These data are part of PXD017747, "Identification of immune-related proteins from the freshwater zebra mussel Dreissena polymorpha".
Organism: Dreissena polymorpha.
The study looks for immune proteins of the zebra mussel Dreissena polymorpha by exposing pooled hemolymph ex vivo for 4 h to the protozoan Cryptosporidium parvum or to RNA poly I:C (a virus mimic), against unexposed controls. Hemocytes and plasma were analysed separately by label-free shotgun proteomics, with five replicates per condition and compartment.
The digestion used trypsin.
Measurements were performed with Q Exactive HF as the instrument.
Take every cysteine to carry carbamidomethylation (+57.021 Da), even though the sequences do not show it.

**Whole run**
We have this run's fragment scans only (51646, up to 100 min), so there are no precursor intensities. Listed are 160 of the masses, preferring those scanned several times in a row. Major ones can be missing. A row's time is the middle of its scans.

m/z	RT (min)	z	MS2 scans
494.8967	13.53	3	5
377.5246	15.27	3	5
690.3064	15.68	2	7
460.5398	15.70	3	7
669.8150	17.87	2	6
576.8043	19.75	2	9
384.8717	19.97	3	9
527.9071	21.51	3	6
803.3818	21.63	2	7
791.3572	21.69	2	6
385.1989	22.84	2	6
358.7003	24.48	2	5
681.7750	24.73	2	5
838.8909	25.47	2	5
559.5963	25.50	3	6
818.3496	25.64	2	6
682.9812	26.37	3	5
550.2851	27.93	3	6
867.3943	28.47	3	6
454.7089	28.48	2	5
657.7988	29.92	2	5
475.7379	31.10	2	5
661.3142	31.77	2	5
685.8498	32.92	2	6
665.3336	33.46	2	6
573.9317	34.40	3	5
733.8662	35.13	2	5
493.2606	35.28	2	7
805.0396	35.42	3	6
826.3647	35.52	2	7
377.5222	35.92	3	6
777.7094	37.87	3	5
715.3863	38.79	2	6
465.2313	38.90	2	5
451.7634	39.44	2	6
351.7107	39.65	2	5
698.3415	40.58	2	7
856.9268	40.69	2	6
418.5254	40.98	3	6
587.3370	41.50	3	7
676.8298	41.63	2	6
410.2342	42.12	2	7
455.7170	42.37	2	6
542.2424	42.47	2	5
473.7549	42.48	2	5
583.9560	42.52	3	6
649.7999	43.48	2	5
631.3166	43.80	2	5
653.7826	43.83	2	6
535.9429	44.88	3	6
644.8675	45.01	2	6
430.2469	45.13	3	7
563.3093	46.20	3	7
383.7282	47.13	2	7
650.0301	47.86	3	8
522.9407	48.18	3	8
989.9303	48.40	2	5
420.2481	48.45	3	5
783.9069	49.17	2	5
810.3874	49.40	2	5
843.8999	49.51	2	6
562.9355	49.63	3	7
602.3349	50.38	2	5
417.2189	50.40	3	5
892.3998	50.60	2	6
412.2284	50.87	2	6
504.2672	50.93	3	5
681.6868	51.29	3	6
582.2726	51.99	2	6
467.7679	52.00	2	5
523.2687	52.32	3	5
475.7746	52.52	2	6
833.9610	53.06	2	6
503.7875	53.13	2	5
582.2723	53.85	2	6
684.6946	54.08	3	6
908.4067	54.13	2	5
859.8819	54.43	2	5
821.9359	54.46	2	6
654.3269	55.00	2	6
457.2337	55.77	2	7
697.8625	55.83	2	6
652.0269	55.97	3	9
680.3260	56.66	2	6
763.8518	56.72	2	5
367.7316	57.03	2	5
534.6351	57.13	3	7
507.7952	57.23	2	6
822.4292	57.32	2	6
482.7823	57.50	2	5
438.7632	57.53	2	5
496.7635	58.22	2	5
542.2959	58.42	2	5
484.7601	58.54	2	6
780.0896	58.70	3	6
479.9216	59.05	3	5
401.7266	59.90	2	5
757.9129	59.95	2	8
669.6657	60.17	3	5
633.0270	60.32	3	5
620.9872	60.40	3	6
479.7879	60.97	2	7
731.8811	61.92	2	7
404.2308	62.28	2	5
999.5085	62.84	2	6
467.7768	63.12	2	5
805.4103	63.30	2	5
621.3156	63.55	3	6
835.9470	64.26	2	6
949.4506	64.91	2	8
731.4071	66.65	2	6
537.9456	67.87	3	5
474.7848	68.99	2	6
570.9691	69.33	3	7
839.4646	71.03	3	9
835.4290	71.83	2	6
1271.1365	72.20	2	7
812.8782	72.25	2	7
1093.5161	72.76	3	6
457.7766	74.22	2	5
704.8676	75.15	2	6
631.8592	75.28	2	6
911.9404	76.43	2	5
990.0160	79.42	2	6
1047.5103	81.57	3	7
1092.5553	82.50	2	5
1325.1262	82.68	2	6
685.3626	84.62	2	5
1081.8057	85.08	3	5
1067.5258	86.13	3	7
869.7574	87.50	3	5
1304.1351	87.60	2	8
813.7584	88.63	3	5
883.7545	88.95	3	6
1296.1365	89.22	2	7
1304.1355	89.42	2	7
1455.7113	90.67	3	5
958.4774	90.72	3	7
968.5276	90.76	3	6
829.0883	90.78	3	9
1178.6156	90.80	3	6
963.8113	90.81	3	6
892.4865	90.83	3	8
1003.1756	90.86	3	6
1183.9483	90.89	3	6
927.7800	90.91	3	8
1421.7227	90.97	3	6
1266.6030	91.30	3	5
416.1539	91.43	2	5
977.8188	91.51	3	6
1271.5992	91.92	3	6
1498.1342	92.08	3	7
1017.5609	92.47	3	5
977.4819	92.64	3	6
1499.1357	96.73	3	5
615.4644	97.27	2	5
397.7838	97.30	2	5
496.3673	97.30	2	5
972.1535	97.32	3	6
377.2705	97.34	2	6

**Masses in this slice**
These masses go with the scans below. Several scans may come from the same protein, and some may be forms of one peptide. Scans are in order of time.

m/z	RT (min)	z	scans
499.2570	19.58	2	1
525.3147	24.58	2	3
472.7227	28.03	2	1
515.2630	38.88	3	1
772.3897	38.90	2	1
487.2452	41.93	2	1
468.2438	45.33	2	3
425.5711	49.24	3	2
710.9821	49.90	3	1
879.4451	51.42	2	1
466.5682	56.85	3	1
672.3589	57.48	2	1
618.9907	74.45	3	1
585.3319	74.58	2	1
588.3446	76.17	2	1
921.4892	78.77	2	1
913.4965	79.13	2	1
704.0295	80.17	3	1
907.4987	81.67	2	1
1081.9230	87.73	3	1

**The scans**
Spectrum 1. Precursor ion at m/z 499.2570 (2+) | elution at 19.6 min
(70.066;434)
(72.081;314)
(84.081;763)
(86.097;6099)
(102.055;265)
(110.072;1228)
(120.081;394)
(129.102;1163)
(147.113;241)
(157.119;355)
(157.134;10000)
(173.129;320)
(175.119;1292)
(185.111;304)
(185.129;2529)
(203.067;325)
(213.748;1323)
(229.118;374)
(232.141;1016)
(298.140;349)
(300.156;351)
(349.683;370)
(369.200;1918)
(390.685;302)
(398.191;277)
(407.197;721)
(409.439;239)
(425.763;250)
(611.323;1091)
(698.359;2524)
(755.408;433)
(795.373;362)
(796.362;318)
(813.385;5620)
Call: AIDSIEHGR [0.99]
What each peak is:
175.119,y1+ +R
232.141,y2+ +G
369.200,y3+ +H
611.323,y5+ +IE
698.359,y6+ +S
349.683,y6++
813.385,y7+ +D
407.197,y7++
185.129,b2+ +AI
300.156,b3+ +D
795.373,y7-H2O+
796.362,y7-NH3+
398.191,y7-H2O++
157.134,a2+
203.067,internal DS
229.118,internal ID
86.097,imm L/I
102.055,imm E
110.072,imm H

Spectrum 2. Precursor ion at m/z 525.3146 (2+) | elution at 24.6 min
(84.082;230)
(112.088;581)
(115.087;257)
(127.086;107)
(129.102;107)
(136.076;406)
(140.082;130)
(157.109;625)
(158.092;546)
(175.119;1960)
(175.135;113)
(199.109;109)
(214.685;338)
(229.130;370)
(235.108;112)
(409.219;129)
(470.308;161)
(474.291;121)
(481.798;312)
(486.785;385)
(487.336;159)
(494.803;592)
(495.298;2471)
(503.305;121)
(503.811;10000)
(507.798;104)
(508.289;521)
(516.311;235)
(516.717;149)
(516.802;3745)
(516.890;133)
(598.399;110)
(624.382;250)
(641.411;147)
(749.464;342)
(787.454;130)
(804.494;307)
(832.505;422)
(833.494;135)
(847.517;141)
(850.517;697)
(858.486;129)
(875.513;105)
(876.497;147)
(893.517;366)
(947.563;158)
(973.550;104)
Call: RTLVK(+43.01)YAR [0.90]
What each peak is:
175.119,y1+ +R
409.219,y3+ +YA
893.517,y7+
470.308,b4+
641.411,b5+ +K(+43.01)
875.513,b7+ +YA
157.109,y1-H2O+
158.092,y1-NH3+
229.130,y2-NH3+
876.497,y7-NH3+
624.382,b5-NH3+
787.454,b6-NH3+
858.486,b7-NH3+
847.517,a7+
516.311,p-H2O++
516.802,p-NH3++
112.088,imm R-NH3
136.076,imm Y

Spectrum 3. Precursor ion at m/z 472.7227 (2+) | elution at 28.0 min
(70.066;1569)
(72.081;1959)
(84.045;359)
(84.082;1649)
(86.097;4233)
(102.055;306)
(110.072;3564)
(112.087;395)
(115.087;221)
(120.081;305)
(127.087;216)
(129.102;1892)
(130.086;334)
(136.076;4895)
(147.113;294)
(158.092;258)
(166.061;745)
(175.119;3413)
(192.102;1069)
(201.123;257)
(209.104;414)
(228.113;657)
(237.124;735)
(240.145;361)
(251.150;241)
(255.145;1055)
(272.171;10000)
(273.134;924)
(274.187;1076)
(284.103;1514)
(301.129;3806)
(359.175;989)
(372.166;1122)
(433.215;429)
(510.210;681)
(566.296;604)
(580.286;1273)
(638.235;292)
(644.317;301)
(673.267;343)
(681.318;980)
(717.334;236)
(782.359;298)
Call: YHAWDPR [0.85]
What each peak is:
175.119,y1+ +R
272.171,y2+ +P
644.317,y5+ +AWD
301.129,b2+ +YH
372.166,b3+ +A
673.267,b5+ +WD
158.092,y1-NH3+
255.145,y2-NH3+
273.134,a2+
209.104,internal HA
510.210,internal HAWD
70.066,imm P
110.072,imm H
112.087,imm R-NH3
136.076,imm Y

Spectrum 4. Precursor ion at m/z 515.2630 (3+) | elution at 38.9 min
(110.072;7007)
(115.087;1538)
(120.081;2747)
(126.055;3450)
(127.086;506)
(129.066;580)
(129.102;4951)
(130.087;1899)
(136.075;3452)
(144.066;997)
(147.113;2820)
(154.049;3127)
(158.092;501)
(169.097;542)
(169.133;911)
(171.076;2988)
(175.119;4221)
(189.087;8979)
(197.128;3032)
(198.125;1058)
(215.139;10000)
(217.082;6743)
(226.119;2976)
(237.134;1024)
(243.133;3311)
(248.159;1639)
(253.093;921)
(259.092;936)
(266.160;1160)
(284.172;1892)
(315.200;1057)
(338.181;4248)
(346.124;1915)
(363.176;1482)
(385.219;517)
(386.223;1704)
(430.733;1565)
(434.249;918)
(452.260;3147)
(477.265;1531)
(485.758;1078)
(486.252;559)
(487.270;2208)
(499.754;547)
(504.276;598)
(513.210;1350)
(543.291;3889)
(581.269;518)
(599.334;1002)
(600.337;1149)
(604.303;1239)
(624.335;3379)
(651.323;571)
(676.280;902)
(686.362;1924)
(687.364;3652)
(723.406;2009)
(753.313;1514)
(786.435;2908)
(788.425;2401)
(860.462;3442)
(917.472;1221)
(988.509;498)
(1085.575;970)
Call: SEELPQHVFTQTK [0.99]
What each peak is:
147.113,y1+ +K
248.159,y2+ +T
477.265,y4+ +TQ
624.335,y5+ +F
723.406,y6+ +V
860.462,y7+ +H
430.733,y7++
988.509,y8+ +Q
1085.575,y9+ +P
543.291,y9++
217.082,b2+ +SE
346.124,b3+ +E
129.102,y1-H2O+
130.087,y1-NH3+
485.758,y8-H2O++
486.252,y8-NH3++
189.087,a2+
363.176,internal PQH
110.072,imm H
120.081,imm F

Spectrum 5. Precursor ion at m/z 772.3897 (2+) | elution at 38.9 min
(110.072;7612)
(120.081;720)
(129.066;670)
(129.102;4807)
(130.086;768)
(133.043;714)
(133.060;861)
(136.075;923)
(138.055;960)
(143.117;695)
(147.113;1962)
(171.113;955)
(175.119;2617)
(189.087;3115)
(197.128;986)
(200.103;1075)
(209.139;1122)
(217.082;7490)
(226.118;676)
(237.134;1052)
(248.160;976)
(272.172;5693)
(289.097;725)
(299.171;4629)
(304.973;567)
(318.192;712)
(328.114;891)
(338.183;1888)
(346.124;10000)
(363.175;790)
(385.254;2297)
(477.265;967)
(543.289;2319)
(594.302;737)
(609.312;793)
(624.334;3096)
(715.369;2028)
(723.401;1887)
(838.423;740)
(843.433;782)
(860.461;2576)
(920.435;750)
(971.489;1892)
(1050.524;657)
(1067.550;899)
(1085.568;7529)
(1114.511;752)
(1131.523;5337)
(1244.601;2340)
Same neutral mass as scan 4, in a different charge state and at about the same time. Shared peaks include scan 4's y1+, y2+, y4+, y5+, y6+, y7+, y9+ and y9++.
Call: SEELPQHVFTQTK [0.99]
What each peak is:
147.113,y1+ +K
248.160,y2+ +T
477.265,y4+ +TQ
624.334,y5+ +F
723.401,y6+ +V
860.461,y7+ +H
1085.568,y9+ +PQ
543.289,y9++
217.082,b2+ +SE
346.124,b3+ +E
129.102,y1-H2O+
130.086,y1-NH3+
843.433,y7-NH3+
971.489,y8-NH3+
328.114,b3-H2O+
189.087,a2+
209.139,internal HV-CO
226.118,internal PQ
237.134,internal HV
363.175,internal PQH
609.312,internal PQHVF
110.072,imm H
120.081,imm F

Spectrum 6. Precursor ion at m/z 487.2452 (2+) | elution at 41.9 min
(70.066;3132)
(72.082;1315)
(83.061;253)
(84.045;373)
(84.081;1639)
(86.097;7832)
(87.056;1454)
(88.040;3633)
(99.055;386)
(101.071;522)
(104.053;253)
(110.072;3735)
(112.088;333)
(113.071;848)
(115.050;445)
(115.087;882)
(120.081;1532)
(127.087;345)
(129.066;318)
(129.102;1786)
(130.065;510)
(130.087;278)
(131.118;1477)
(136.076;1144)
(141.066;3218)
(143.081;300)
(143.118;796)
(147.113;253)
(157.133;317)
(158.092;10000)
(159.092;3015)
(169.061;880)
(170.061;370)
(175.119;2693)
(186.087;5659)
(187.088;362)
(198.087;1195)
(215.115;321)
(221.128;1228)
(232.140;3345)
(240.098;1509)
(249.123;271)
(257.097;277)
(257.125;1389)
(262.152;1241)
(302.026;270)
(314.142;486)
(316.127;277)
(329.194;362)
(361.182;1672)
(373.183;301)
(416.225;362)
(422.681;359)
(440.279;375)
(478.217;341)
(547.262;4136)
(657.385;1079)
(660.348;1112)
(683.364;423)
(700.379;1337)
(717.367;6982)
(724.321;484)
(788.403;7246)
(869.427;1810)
Call: NAAGLWEGR [0.99]
What each peak is:
175.119,y1+ +R
232.140,y2+ +G
361.182,y3+ +E
547.262,y4+ +W
660.348,y5+ +L
717.367,y6+ +G
788.403,y7+ +A
186.087,b2+ +NA
257.125,b3+ +A
314.142,b4+ +G
215.115,y2-NH3+
169.061,b2-NH3+
240.098,b3-NH3+
87.056,a1+
158.092,a2+
101.071,internal AG-CO
115.087,internal AA-CO
129.066,internal AG
143.081,internal AA
316.127,internal WE
84.045,imm E-H2O
86.097,imm L/I
112.088,imm R-NH3
159.092,imm W

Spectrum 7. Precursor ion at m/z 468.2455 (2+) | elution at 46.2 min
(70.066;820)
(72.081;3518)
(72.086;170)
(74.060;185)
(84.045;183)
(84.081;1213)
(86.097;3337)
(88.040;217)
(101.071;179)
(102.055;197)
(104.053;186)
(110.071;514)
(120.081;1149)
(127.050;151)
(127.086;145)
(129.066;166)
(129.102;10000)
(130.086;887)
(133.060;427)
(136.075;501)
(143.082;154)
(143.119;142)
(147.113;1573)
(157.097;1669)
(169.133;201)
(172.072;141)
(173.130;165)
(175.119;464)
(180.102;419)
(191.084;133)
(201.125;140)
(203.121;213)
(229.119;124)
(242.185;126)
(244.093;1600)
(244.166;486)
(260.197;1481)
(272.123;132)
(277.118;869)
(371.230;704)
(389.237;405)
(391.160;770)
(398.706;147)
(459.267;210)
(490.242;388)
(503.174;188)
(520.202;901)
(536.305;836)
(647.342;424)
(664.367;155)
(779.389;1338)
Call: GVDQFEIK [0.99]
What each peak is:
147.113,y1+ +K
260.197,y2+ +I
389.237,y3+ +E
536.305,y4+ +F
664.367,y5+ +Q
779.389,y6+ +D
157.097,b2+ +GV
272.123,b3+ +D
130.086,y1-NH3+
242.185,y2-H2O+
371.230,y3-H2O+
647.342,y5-NH3+
129.102,a2+
244.093,internal DQ
277.118,internal FE
391.160,internal DQF
520.202,internal DQFE
72.081,imm V
84.045,imm E-H2O
84.081,imm K-NH3
86.097,imm L/I
88.040,imm D
101.071,imm Q
102.055,imm E
120.081,imm F

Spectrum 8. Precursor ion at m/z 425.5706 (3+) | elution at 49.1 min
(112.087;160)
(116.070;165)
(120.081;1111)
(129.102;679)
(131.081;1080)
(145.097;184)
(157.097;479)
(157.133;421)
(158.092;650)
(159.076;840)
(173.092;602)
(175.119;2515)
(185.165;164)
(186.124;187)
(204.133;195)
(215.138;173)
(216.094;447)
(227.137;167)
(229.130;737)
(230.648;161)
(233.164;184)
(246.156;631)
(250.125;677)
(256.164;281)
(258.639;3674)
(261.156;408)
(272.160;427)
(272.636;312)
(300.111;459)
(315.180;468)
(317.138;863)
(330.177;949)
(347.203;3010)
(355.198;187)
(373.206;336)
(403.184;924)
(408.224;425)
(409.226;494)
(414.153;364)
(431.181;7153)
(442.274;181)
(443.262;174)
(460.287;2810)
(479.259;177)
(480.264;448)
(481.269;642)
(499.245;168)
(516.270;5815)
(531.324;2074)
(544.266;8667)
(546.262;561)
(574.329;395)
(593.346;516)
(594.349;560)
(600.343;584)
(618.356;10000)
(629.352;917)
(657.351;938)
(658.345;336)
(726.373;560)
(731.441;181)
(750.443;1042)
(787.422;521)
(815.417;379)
Call: CRNIISALTAR [0.99]
What each peak is:
175.119,y1+ +R
246.156,y2+ +A
347.203,y3+ +T
460.287,y4+ +L
230.648,y4++
531.324,y5+ +A
618.356,y6+ +S
731.441,y7+ +I
317.138,b2+ +CR
431.181,b3+ +N
216.094,b3++
544.266,b4+ +I
272.636,b4++
657.351,b5+ +I
815.417,b7+ +SA
158.092,y1-NH3+
229.130,y2-NH3+
330.177,y3-NH3+
442.274,y4-H2O+
443.262,y4-NH3+
600.343,y6-H2O+
300.111,b2-NH3+
414.153,b3-NH3+
726.373,b6-H2O+
403.184,a3+
516.270,a4+
629.352,a5+
787.422,a7+
131.081,internal SA-CO
145.097,internal TA-CO
159.076,internal SA
173.092,internal TA
215.138,internal LT
272.160,internal ISA
373.206,internal SALT
112.087,imm R-NH3

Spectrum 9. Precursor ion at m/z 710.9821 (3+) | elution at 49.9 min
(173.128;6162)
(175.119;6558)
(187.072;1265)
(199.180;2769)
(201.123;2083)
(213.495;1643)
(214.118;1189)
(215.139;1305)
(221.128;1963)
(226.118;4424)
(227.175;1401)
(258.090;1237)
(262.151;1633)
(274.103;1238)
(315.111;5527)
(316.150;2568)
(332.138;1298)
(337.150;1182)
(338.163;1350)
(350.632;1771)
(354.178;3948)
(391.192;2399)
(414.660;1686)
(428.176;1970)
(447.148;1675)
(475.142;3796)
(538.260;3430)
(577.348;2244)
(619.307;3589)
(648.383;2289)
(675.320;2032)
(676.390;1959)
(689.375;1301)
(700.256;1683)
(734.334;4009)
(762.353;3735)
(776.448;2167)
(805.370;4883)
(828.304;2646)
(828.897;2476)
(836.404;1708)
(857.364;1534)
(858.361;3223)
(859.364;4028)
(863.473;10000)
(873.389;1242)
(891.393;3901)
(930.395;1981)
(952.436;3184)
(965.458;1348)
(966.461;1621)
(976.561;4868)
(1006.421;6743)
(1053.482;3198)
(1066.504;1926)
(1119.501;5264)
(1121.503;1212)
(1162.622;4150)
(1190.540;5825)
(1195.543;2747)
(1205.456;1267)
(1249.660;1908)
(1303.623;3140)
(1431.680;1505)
Call: CPGCPQQLALDESHFSER [0.99]
What each peak is:
175.119,y1+ +R
391.192,y3+ +SE
538.260,y4+ +F
675.320,y5+ +H
338.163,y5++
762.353,y6+ +S
891.393,y7+ +E
1006.421,y8+ +D
1119.501,y9+ +L
1190.540,y10+ +A
1303.623,y11+ +L
1431.680,y12+ +Q
828.897,y14++ +PQ
258.090,b2+ +CP
315.111,b3+ +G
475.142,b4+ +C
700.256,b6+ +PQ
828.304,b7+ +Q
873.389,y7-H2O+
447.148,a4+
354.178,internal PQQ
Probable second peptide in the scan: SLDVNHDGKITFADVEESR (3+, m/z 711.35): b2+ 201.123, y2+ 262.151, b3+ 316.150, y5+ 619.307, y6+ 734.334, y7+ 805.370, y8+ 952.436, b9+ 966.461, y9+ 1053.482

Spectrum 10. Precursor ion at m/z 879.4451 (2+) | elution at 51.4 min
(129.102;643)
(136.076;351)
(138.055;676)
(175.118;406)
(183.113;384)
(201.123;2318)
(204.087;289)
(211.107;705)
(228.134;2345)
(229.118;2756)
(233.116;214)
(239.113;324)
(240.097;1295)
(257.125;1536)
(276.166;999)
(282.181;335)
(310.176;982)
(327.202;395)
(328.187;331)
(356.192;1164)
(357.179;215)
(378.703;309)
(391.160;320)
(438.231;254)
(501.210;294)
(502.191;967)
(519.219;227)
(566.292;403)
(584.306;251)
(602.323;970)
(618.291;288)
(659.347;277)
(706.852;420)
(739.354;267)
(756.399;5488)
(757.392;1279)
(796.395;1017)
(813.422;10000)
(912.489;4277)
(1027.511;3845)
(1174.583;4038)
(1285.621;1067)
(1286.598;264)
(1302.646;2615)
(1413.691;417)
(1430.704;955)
Call: EVVQQFDVGPGPTQTR [0.99]
What each peak is:
175.118,y1+ +R
276.166,y2+ +T
602.323,y5+ +PTQ
659.347,y6+ +G
756.399,y7+ +P
813.422,y8+ +G
912.489,y9+ +V
1027.511,y10+ +D
1174.583,y11+ +F
1302.646,y12+ +Q
1430.704,y13+ +Q
229.118,b2+ +EV
328.187,b3+ +V
584.306,b5+ +QQ
796.395,y8-NH3+
1285.621,y12-NH3+
706.852,y13-H2O++
211.107,b2-H2O+
310.176,b3-H2O+
438.231,b4-H2O+
566.292,b5-H2O+
201.123,a2+
228.134,internal VQ
257.125,internal QQ
327.202,internal VVQ
356.192,internal VQQ
391.160,internal QFD
519.219,internal QQFD

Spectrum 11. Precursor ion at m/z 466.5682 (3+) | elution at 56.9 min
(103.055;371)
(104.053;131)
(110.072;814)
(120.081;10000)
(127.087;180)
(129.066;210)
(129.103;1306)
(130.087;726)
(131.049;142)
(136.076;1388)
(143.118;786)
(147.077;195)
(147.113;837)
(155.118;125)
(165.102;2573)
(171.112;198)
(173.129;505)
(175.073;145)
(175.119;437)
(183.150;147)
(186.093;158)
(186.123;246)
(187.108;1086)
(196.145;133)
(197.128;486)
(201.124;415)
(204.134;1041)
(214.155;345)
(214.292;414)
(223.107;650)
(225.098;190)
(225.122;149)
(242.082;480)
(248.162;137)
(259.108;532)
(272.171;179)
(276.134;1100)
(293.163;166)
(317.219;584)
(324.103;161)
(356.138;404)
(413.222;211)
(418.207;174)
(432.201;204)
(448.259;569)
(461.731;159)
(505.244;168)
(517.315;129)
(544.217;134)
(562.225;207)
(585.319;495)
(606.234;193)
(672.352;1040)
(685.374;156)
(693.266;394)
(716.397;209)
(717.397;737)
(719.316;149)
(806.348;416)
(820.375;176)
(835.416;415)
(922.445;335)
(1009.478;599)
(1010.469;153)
Call: FQLSSYSHMLGK [0.99]
What each peak is:
147.113,y1+ +K
204.134,y2+ +G
317.219,y3+ +L
448.259,y4+ +M
585.319,y5+ +H
293.163,y5++
672.352,y6+ +S
835.416,y7+ +Y
418.207,y7++
922.445,y8+ +S
461.731,y8++
1009.478,y9+ +S
505.244,y9++
276.134,b2+ +FQ
129.103,y1-H2O+
130.087,y1-NH3+
186.123,y2-H2O+
187.108,y2-NH3+
259.108,b2-NH3+
143.118,internal LG-CO
147.077,internal SS-CO
171.112,internal LG
173.129,internal LS-CO
175.073,internal SS
201.124,internal LS
225.098,internal SH
356.138,internal SHM
104.053,imm M
110.072,imm H
120.081,imm F
136.076,imm Y

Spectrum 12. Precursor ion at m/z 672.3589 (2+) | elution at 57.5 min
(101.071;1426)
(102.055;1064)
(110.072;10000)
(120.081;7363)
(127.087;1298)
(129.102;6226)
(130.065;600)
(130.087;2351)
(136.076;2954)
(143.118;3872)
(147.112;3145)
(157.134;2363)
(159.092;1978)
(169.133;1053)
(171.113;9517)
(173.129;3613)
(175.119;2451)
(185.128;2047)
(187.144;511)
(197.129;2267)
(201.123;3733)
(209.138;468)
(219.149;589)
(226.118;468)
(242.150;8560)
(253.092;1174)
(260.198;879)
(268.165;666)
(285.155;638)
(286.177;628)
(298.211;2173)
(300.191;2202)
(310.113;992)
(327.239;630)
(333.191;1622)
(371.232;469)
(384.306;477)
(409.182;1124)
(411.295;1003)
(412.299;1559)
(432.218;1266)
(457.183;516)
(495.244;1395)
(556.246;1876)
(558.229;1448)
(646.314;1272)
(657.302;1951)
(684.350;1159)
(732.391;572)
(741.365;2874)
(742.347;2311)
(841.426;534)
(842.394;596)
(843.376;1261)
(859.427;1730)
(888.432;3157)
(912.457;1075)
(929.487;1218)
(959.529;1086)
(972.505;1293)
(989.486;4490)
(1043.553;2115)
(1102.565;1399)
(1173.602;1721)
Call: VAALTFGHDVWK [0.99]
What each peak is:
147.112,y1+ +K
333.191,y2+ +W
684.350,y5+ +HDV
741.365,y6+ +G
888.432,y7+ +F
989.486,y8+ +T
495.244,y8++
1102.565,y9+ +L
1173.602,y10+ +A
171.113,b2+ +VA
242.150,b3+ +A
912.457,b9+
129.102,y1-H2O+
130.087,y1-NH3+
143.118,a2+
157.134,internal AL-CO
185.128,internal AL
253.092,internal HD
268.165,internal ALT-H2O
286.177,internal ALT
310.113,internal GHD
409.182,internal GHDV
457.183,internal FGHD
110.072,imm H
120.081,imm F
159.092,imm W

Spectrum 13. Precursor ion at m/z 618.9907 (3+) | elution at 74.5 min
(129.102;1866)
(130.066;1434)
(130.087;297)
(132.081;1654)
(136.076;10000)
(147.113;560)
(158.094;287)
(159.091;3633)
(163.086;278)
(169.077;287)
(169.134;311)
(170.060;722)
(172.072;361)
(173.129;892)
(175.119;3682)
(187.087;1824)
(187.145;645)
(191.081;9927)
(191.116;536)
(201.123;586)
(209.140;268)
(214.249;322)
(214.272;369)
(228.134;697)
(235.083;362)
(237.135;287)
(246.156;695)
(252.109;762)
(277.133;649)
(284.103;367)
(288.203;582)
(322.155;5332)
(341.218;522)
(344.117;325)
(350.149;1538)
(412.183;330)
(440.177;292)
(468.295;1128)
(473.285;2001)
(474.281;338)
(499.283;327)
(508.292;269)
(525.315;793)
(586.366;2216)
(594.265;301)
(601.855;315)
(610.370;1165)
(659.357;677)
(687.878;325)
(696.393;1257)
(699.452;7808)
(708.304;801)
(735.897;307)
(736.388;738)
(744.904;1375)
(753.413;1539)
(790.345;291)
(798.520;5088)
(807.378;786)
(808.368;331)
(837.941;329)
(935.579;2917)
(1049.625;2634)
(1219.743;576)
Call: YWNGDGLNHVLINLAR [0.98]
What each peak is:
175.119,y1+ +R
246.156,y2+ +A
473.285,y4+ +NL
586.366,y5+ +I
699.452,y6+ +L
798.520,y7+ +V
935.579,y8+ +H
468.295,y8++
1049.625,y9+ +N
525.315,y9++
1219.743,y11+ +GL
610.370,y11++
696.393,y13++ +GD
753.413,y14++ +N
350.149,b2+ +YW
158.094,y1-NH3+
601.855,y11-NH3++
687.878,y13-NH3++
744.904,y14-NH3++
837.941,y15-NH3++
322.155,a2+
172.072,internal NG
209.140,internal HV-CO
228.134,internal LN
237.135,internal HV
252.109,internal NH
341.218,internal LIN
344.117,internal NGDG
136.076,imm Y
159.091,imm W

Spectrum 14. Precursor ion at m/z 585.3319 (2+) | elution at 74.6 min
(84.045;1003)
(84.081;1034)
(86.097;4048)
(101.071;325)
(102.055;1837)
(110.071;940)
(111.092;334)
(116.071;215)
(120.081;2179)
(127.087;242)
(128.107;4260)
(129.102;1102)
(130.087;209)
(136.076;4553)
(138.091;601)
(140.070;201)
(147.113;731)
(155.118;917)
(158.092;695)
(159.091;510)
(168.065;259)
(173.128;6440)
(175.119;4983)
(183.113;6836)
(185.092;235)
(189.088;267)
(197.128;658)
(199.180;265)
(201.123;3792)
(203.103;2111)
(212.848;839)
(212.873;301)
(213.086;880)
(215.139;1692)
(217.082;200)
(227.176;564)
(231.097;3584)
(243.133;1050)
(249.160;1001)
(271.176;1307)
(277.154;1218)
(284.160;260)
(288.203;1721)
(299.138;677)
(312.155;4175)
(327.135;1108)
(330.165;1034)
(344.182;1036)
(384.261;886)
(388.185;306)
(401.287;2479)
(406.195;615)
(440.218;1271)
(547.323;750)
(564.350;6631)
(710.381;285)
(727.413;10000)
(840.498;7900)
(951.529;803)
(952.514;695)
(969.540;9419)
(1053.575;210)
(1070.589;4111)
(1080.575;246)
Call: VTELYYLLR [0.99]
What each peak is:
175.119,y1+ +R
288.203,y2+ +L
401.287,y3+ +L
564.350,y4+ +Y
727.413,y5+ +Y
840.498,y6+ +L
969.540,y7+ +E
1070.589,y8+ +T
201.123,b2+ +VT
330.165,b3+ +E
158.092,y1-NH3+
271.176,y2-NH3+
384.261,y3-NH3+
547.323,y4-NH3+
710.381,y5-NH3+
951.529,y7-H2O+
952.514,y7-NH3+
183.113,b2-H2O+
312.155,b3-H2O+
173.128,a2+
199.180,internal LL-CO
203.103,internal TE-CO
213.086,internal TE-H2O
215.139,internal EL-CO
227.176,internal LL
231.097,internal TE
243.133,internal EL
249.160,internal LY-CO
277.154,internal LY
299.138,internal YY-CO
327.135,internal YY
344.182,internal TEL
388.185,internal ELY-H2O
406.195,internal ELY
440.218,internal LYY
84.045,imm E-H2O
86.097,imm L/I
102.055,imm E
136.076,imm Y

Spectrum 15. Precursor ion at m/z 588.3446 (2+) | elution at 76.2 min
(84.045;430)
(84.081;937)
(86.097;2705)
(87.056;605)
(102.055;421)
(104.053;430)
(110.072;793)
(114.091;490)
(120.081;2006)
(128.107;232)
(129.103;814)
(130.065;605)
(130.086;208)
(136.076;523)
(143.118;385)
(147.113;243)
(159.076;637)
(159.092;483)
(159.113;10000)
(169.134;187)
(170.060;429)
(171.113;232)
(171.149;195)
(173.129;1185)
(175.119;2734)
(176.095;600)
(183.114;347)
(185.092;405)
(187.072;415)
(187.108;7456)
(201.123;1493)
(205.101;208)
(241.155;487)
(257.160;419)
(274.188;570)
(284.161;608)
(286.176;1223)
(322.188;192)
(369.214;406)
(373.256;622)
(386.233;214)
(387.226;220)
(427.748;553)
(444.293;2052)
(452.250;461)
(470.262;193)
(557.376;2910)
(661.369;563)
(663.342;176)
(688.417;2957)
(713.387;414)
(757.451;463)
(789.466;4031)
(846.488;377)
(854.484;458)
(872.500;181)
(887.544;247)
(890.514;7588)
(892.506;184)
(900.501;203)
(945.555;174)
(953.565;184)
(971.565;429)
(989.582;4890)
Call: SVVTTMLAVVR [0.99]
What each peak is:
175.119,y1+ +R
274.188,y2+ +V
373.256,y3+ +V
444.293,y4+ +A
557.376,y5+ +L
688.417,y6+ +M
789.466,y7+ +T
890.514,y8+ +T
989.582,y9+ +V
187.108,b2+ +SV
286.176,b3+ +V
387.226,b4+ +T
257.160,y2-NH3+
386.233,y7-H2O++
872.500,y8-H2O+
971.565,y9-H2O+
369.214,b4-H2O+
470.262,b5-H2O+
159.113,a2+
143.118,internal AV-CO
171.113,internal AV
173.129,internal VT-CO
183.114,internal VT-H2O
201.123,internal VT
86.097,imm L/I
104.053,imm M

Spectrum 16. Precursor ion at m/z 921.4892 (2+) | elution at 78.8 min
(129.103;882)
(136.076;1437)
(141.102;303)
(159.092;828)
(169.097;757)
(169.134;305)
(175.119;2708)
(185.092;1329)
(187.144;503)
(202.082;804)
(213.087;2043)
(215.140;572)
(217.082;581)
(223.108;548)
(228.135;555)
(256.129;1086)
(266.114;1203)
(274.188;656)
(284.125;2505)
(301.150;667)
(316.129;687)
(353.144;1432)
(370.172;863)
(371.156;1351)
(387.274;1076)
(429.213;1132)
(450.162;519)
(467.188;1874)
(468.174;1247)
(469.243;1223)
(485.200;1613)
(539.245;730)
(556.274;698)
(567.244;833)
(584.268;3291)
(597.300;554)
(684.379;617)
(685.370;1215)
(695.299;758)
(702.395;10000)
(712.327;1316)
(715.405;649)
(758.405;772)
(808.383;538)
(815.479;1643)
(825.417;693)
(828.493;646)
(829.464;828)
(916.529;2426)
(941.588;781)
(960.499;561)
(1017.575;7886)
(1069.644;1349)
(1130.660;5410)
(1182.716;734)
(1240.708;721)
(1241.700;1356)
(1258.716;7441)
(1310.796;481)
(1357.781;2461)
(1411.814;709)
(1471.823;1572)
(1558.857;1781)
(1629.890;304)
Call: DPASNVQITTIPW(+31.99)IVR [0.90]
What each peak is:
175.119,y1+ +R
274.188,y2+ +V
387.274,y3+ +I
702.395,y5+ +PW(+31.99)
815.479,y6+ +I
916.529,y7+ +T
1017.575,y8+ +T
1130.660,y9+ +I
1258.716,y10+ +Q
1357.781,y11+ +V
1471.823,y12+ +N
1558.857,y13+ +S
1629.890,y14+ +A
213.087,b2+ +DP
284.125,b3+ +A
371.156,b4+ +S
485.200,b5+ +N
584.268,b6+ +V
712.327,b7+ +Q
825.417,b8+ +I
685.370,y5-NH3+
1240.708,y10-H2O+
1241.700,y10-NH3+
266.114,b3-H2O+
353.144,b4-H2O+
467.188,b5-H2O+
468.174,b5-NH3+
567.244,b6-NH3+
695.299,b7-NH3+
808.383,b8-NH3+
185.092,a2+
256.129,a3+
556.274,a6+
141.102,internal PA-CO
169.097,internal PA
187.144,internal IT-CO
202.082,internal SN
215.140,internal IT
228.135,internal VQ
301.150,internal SNV
316.129,internal PW(+31.99)
370.172,internal PASN
429.213,internal IPW(+31.99)
469.243,internal PASNV
597.300,internal PASNVQ
159.092,imm W

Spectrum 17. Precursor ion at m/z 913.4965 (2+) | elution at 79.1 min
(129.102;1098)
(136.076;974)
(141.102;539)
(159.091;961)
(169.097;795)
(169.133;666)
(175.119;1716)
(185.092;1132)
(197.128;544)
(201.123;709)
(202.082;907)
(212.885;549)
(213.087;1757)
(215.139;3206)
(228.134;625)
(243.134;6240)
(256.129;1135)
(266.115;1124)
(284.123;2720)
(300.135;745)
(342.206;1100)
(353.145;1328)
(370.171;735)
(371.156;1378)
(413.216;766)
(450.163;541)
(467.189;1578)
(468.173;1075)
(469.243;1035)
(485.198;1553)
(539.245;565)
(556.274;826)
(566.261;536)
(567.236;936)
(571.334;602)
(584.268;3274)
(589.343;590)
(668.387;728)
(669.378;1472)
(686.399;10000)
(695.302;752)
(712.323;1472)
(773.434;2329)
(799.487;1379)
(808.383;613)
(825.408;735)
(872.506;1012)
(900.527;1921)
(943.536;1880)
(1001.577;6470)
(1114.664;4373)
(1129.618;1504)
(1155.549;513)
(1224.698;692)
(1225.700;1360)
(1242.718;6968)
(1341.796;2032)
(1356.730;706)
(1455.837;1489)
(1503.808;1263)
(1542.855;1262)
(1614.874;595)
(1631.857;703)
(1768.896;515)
Relative to scan 16, the neutral mass is about 15.99 Da lighter. The peaks in common include that scan's b2+, b3+, b4+, b5+, b6+, b7+, b8+ and y1+. Moved by the same mass: scan 16's y5+ to 686.399, y6+ to 799.487, y7+ to 900.527, y8+ to 1001.577, y9+ to 1114.664.
Call: DPASNVQITTIPW(+15.99)IVR [0.70]
What each peak is:
175.119,y1+ +R
589.343,y4+ +W(+15.99)IV
686.399,y5+ +P
799.487,y6+ +I
900.527,y7+ +T
1001.577,y8+ +T
1114.664,y9+ +I
1242.718,y10+ +Q
1341.796,y11+ +V
1455.837,y12+ +N
1542.855,y13+ +S
213.087,b2+ +DP
284.123,b3+ +A
371.156,b4+ +S
485.198,b5+ +N
584.268,b6+ +V
712.323,b7+ +Q
825.408,b8+ +I
571.334,y4-H2O+
669.378,y5-NH3+
1224.698,y10-H2O+
1225.700,y10-NH3+
266.115,b3-H2O+
353.145,b4-H2O+
467.189,b5-H2O+
468.173,b5-NH3+
566.261,b6-H2O+
567.236,b6-NH3+
695.302,b7-NH3+
808.383,b8-NH3+
185.092,a2+
256.129,a3+
556.274,a6+
141.102,internal PA-CO
169.097,internal PA
197.128,internal IT-H2O
202.082,internal SN
215.139,internal IT
228.134,internal VQ
300.135,internal PW(+15.99)
370.171,internal PASN
413.216,internal IPW(+15.99)
469.243,internal PASNV
159.091,imm W

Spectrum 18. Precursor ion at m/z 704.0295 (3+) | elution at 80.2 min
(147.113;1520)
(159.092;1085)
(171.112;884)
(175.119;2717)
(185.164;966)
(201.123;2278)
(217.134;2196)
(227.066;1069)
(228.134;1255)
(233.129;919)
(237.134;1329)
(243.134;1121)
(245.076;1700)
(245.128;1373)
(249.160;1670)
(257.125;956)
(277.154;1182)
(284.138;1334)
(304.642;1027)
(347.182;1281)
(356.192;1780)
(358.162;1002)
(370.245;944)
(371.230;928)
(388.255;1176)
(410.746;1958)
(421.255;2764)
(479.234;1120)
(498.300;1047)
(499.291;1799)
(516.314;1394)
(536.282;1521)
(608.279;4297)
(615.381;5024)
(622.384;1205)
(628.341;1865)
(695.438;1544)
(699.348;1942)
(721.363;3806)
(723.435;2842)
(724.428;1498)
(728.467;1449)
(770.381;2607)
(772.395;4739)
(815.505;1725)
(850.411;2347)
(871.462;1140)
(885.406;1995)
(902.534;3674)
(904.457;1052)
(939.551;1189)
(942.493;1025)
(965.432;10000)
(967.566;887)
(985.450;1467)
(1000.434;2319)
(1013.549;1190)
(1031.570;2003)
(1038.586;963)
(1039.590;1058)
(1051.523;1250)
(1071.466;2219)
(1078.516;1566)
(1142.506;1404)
Call: HVQNELEDLESSIVQQLK as its M+1 isotope [0.90]
What each peak is:
147.113,y1+ +K
388.255,y3+ +QL
516.314,y4+ +Q
615.381,y5+ +V
728.467,y6+ +I
815.505,y7+ +S
902.534,y8+ +S
1031.570,y9+ +E
237.134,b2+ +HV
479.234,b4+ +QN
608.279,b5+ +E
304.642,b5++
721.363,b6+ +L
850.411,b7+ +E
965.432,b8+ +D
1078.516,b9+ +L
370.245,y3-H2O+
371.230,y3-NH3+
498.300,y4-H2O+
499.291,y4-NH3+
347.182,b3-H2O+
201.123,internal SI
227.066,internal ED-H2O
228.134,internal VQ
243.134,internal EL
245.076,internal ED
257.125,internal QQ
356.192,internal VQQ
358.162,internal LED

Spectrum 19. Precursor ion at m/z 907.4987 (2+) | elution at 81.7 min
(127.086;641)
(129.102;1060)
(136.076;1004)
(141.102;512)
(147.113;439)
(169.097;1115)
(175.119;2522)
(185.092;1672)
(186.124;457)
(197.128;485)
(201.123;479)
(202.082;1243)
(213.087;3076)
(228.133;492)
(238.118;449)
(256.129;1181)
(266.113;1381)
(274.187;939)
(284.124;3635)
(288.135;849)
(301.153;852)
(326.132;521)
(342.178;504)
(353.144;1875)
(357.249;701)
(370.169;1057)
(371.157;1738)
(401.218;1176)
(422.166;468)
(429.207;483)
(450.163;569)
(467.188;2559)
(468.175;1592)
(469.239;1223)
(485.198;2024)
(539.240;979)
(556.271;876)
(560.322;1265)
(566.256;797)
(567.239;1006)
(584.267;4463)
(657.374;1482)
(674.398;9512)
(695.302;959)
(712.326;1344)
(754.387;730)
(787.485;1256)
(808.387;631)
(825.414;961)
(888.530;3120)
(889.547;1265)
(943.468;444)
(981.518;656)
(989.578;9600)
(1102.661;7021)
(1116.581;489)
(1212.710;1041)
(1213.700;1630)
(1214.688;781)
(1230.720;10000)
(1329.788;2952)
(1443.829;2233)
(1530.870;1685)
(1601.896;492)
Compared with scan 16, this peptide measures about 27.98 Da lighter. The peaks in common include scan 16's b3+, b4+, b5+, b6+, b7+, b8+, y1+ and y2+. Moved by the same mass: scan 16's y5+ to 674.398, y6+ to 787.485, y7+ to 888.530, y8+ to 989.578, y9+ to 1102.661.
Call: DPASNVQITTIPW(+3.99)IVR [0.85]
What each peak is:
175.119,y1+ +R
274.187,y2+ +V
674.398,y5+ +PW(+3.99)I
787.485,y6+ +I
888.530,y7+ +T
989.578,y8+ +T
1102.661,y9+ +I
1230.720,y10+ +Q
1329.788,y11+ +V
1443.829,y12+ +N
1530.870,y13+ +S
1601.896,y14+ +A
213.087,b2+ +DP
284.124,b3+ +A
371.157,b4+ +S
485.198,b5+ +N
584.267,b6+ +V
712.326,b7+ +Q
825.414,b8+ +I
560.322,y4-NH3+
657.374,y5-NH3+
1212.710,y10-H2O+
1213.700,y10-NH3+
266.113,b3-H2O+
353.144,b4-H2O+
467.188,b5-H2O+
468.175,b5-NH3+
566.256,b6-H2O+
567.239,b6-NH3+
695.302,b7-NH3+
808.387,b8-NH3+
185.092,a2+
256.129,a3+
556.271,a6+
141.102,internal PA-CO
169.097,internal PA
202.082,internal SN
228.133,internal VQ
288.135,internal PW(+3.99)
301.153,internal SNV
342.178,internal NVQ
370.169,internal PASN
401.218,internal IPW(+3.99)
429.207,internal SNVQ
469.239,internal PASNV

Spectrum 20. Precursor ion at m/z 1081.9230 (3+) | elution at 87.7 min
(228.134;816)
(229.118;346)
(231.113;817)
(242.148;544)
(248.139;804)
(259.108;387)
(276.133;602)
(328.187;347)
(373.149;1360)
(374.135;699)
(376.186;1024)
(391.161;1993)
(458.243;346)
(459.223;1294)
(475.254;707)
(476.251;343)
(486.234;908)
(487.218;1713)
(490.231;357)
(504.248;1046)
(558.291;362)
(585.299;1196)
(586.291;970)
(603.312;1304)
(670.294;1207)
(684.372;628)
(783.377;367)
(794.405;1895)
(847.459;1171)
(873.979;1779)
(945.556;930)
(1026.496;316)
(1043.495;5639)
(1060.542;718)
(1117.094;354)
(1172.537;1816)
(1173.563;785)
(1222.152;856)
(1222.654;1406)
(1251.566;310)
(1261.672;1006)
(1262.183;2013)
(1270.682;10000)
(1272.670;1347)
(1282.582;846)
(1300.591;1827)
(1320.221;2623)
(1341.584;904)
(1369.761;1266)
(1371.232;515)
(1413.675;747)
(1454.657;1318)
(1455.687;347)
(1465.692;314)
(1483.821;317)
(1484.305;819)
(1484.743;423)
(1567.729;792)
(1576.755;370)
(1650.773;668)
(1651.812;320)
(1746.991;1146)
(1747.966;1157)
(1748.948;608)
Call: QFDIVVPPLLGNSDGEVWAELPPLNPIRR as its M+2 isotope [0.90]
What each peak is:
1746.991,y15+
873.979,y15++
1060.542,y19++
1117.094,y20++ +L
1222.152,y22++ +PL
1270.682,y23++ +P
1320.221,y24++ +V
1369.761,y25++ +V
1483.821,y27++ +DI
276.133,b2+ +QF
391.161,b3+ +D
504.248,b4+ +I
603.312,b5+ +V
945.556,y8-NH3+
1261.672,y23-H2O++
1262.183,y23-NH3++
259.108,b2-NH3+
373.149,b3-H2O+
374.135,b3-NH3+
486.234,b4-H2O+
487.218,b4-NH3+
585.299,b5-H2O+
586.291,b5-NH3+
684.372,b6-H2O+
248.139,a2+
476.251,a4+
228.134,internal LN
229.118,internal DI
328.187,internal DIV
376.186,internal FDI
475.254,internal FDIV
1222.654,y22++ isotope

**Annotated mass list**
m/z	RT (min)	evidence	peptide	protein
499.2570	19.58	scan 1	AIDSIEHGR	VWFA domain-containing protein (A0A9D4KCQ4)
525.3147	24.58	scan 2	RTLVK(+43.01)YAR	Uncharacterized protein (A0A9D4RQ01)
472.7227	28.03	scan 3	YHAWDPR	glucuronosyl-galactosyl-proteoglycan 4-alpha-N-acetylglucosaminyltransferase (A0A9D4KA07)
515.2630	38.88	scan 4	SEELPQHVFTQTK	KY-like immunoglobulin-like domain-containing protein (A0A9D4LD64)
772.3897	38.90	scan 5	SEELPQHVFTQTK	KY-like immunoglobulin-like domain-containing protein (A0A9D4LD64)
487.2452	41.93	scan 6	NAAGLWEGR	KY-like immunoglobulin-like domain-containing protein (A0A9D4LD64)
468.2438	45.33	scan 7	GVDQFEIK	VWFA domain-containing protein (A0A9D4KCQ4)
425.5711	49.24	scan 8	CRNIISALTAR	Uncharacterized protein (A0A9D4RQ01)
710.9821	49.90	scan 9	CPGCPQQLALDESHFSER	glucuronosyl-galactosyl-proteoglycan 4-alpha-N-acetylglucosaminyltransferase (A0A9D4KA07)
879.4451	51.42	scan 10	EVVQQFDVGPGPTQTR	VWFA domain-containing protein (A0A9D4KCQ4)
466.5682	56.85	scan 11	FQLSSYSHMLGK	VWFA domain-containing protein (A0A9D4KCQ4)
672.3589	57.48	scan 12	VAALTFGHDVWK	VWFA domain-containing protein (A0A9D4KCQ4)
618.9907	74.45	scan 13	YWNGDGLNHVLINLAR	glucuronosyl-galactosyl-proteoglycan 4-alpha-N-acetylglucosaminyltransferase (A0A9D4KA07)
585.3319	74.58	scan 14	VTELYYLLR	glucuronosyl-galactosyl-proteoglycan 4-alpha-N-acetylglucosaminyltransferase (A0A9D4KA07)
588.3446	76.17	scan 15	SVVTTMLAVVR	glucuronosyl-galactosyl-proteoglycan 4-alpha-N-acetylglucosaminyltransferase (A0A9D4KA07)
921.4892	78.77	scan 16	DPASNVQITTIPW(+31.99)IVR	Uncharacterized protein (A0A9D4RQ01)
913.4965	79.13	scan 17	DPASNVQITTIPW(+15.99)IVR (uncertain)	Uncharacterized protein (A0A9D4RQ01), if the peptide is right
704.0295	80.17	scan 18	HVQNELEDLESSIVQQLK as its M+1 isotope	glucuronosyl-galactosyl-proteoglycan 4-alpha-N-acetylglucosaminyltransferase (A0A9D4KA07)
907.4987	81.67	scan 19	DPASNVQITTIPW(+3.99)IVR	Uncharacterized protein (A0A9D4RQ01)
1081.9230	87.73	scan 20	QFDIVVPPLLGNSDGEVWAELPPLNPIRR as its M+2 isotope	glucuronosyl-galactosyl-proteoglycan 4-alpha-N-acetylglucosaminyltransferase (A0A9D4KA07)

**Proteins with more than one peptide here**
- Scans 1, 7, 10, 11 and 12: 5 peptides of VWFA domain-containing protein (DPMN_110612, A0A9D4KCQ4). These scans cover residues 52-79, 95-103, 384-391 and 512-523 of its 633 residues.
- Scans 2, 8, 16 and 19: 3 peptides of Uncharacterized protein (DPMN_037637, A0A9D4RQ01). These scans cover residues 50-57, 74-89 and 94-104 of its 129 residues. Scan 17 may belong here too.
- Scans 3, 9, 13, 14, 15, 18 and 20: 7 peptides of glucuronosyl-galactosyl-proteoglycan 4-alpha-N-acetylglucosaminyltransferase (DPMN_109027, A0A9D4KA07). These scans cover residues 267-282, 313-341, 394-411, 518-526, 553-563, 800-806 and 884-901 of its 944 residues.
- Scans 4, 5 and 6: 2 peptides of KY-like immunoglobulin-like domain-containing protein (DPMN_098173, A0A9D4LD64). These scans cover residues 62-74 and 180-188 of its 221 residues.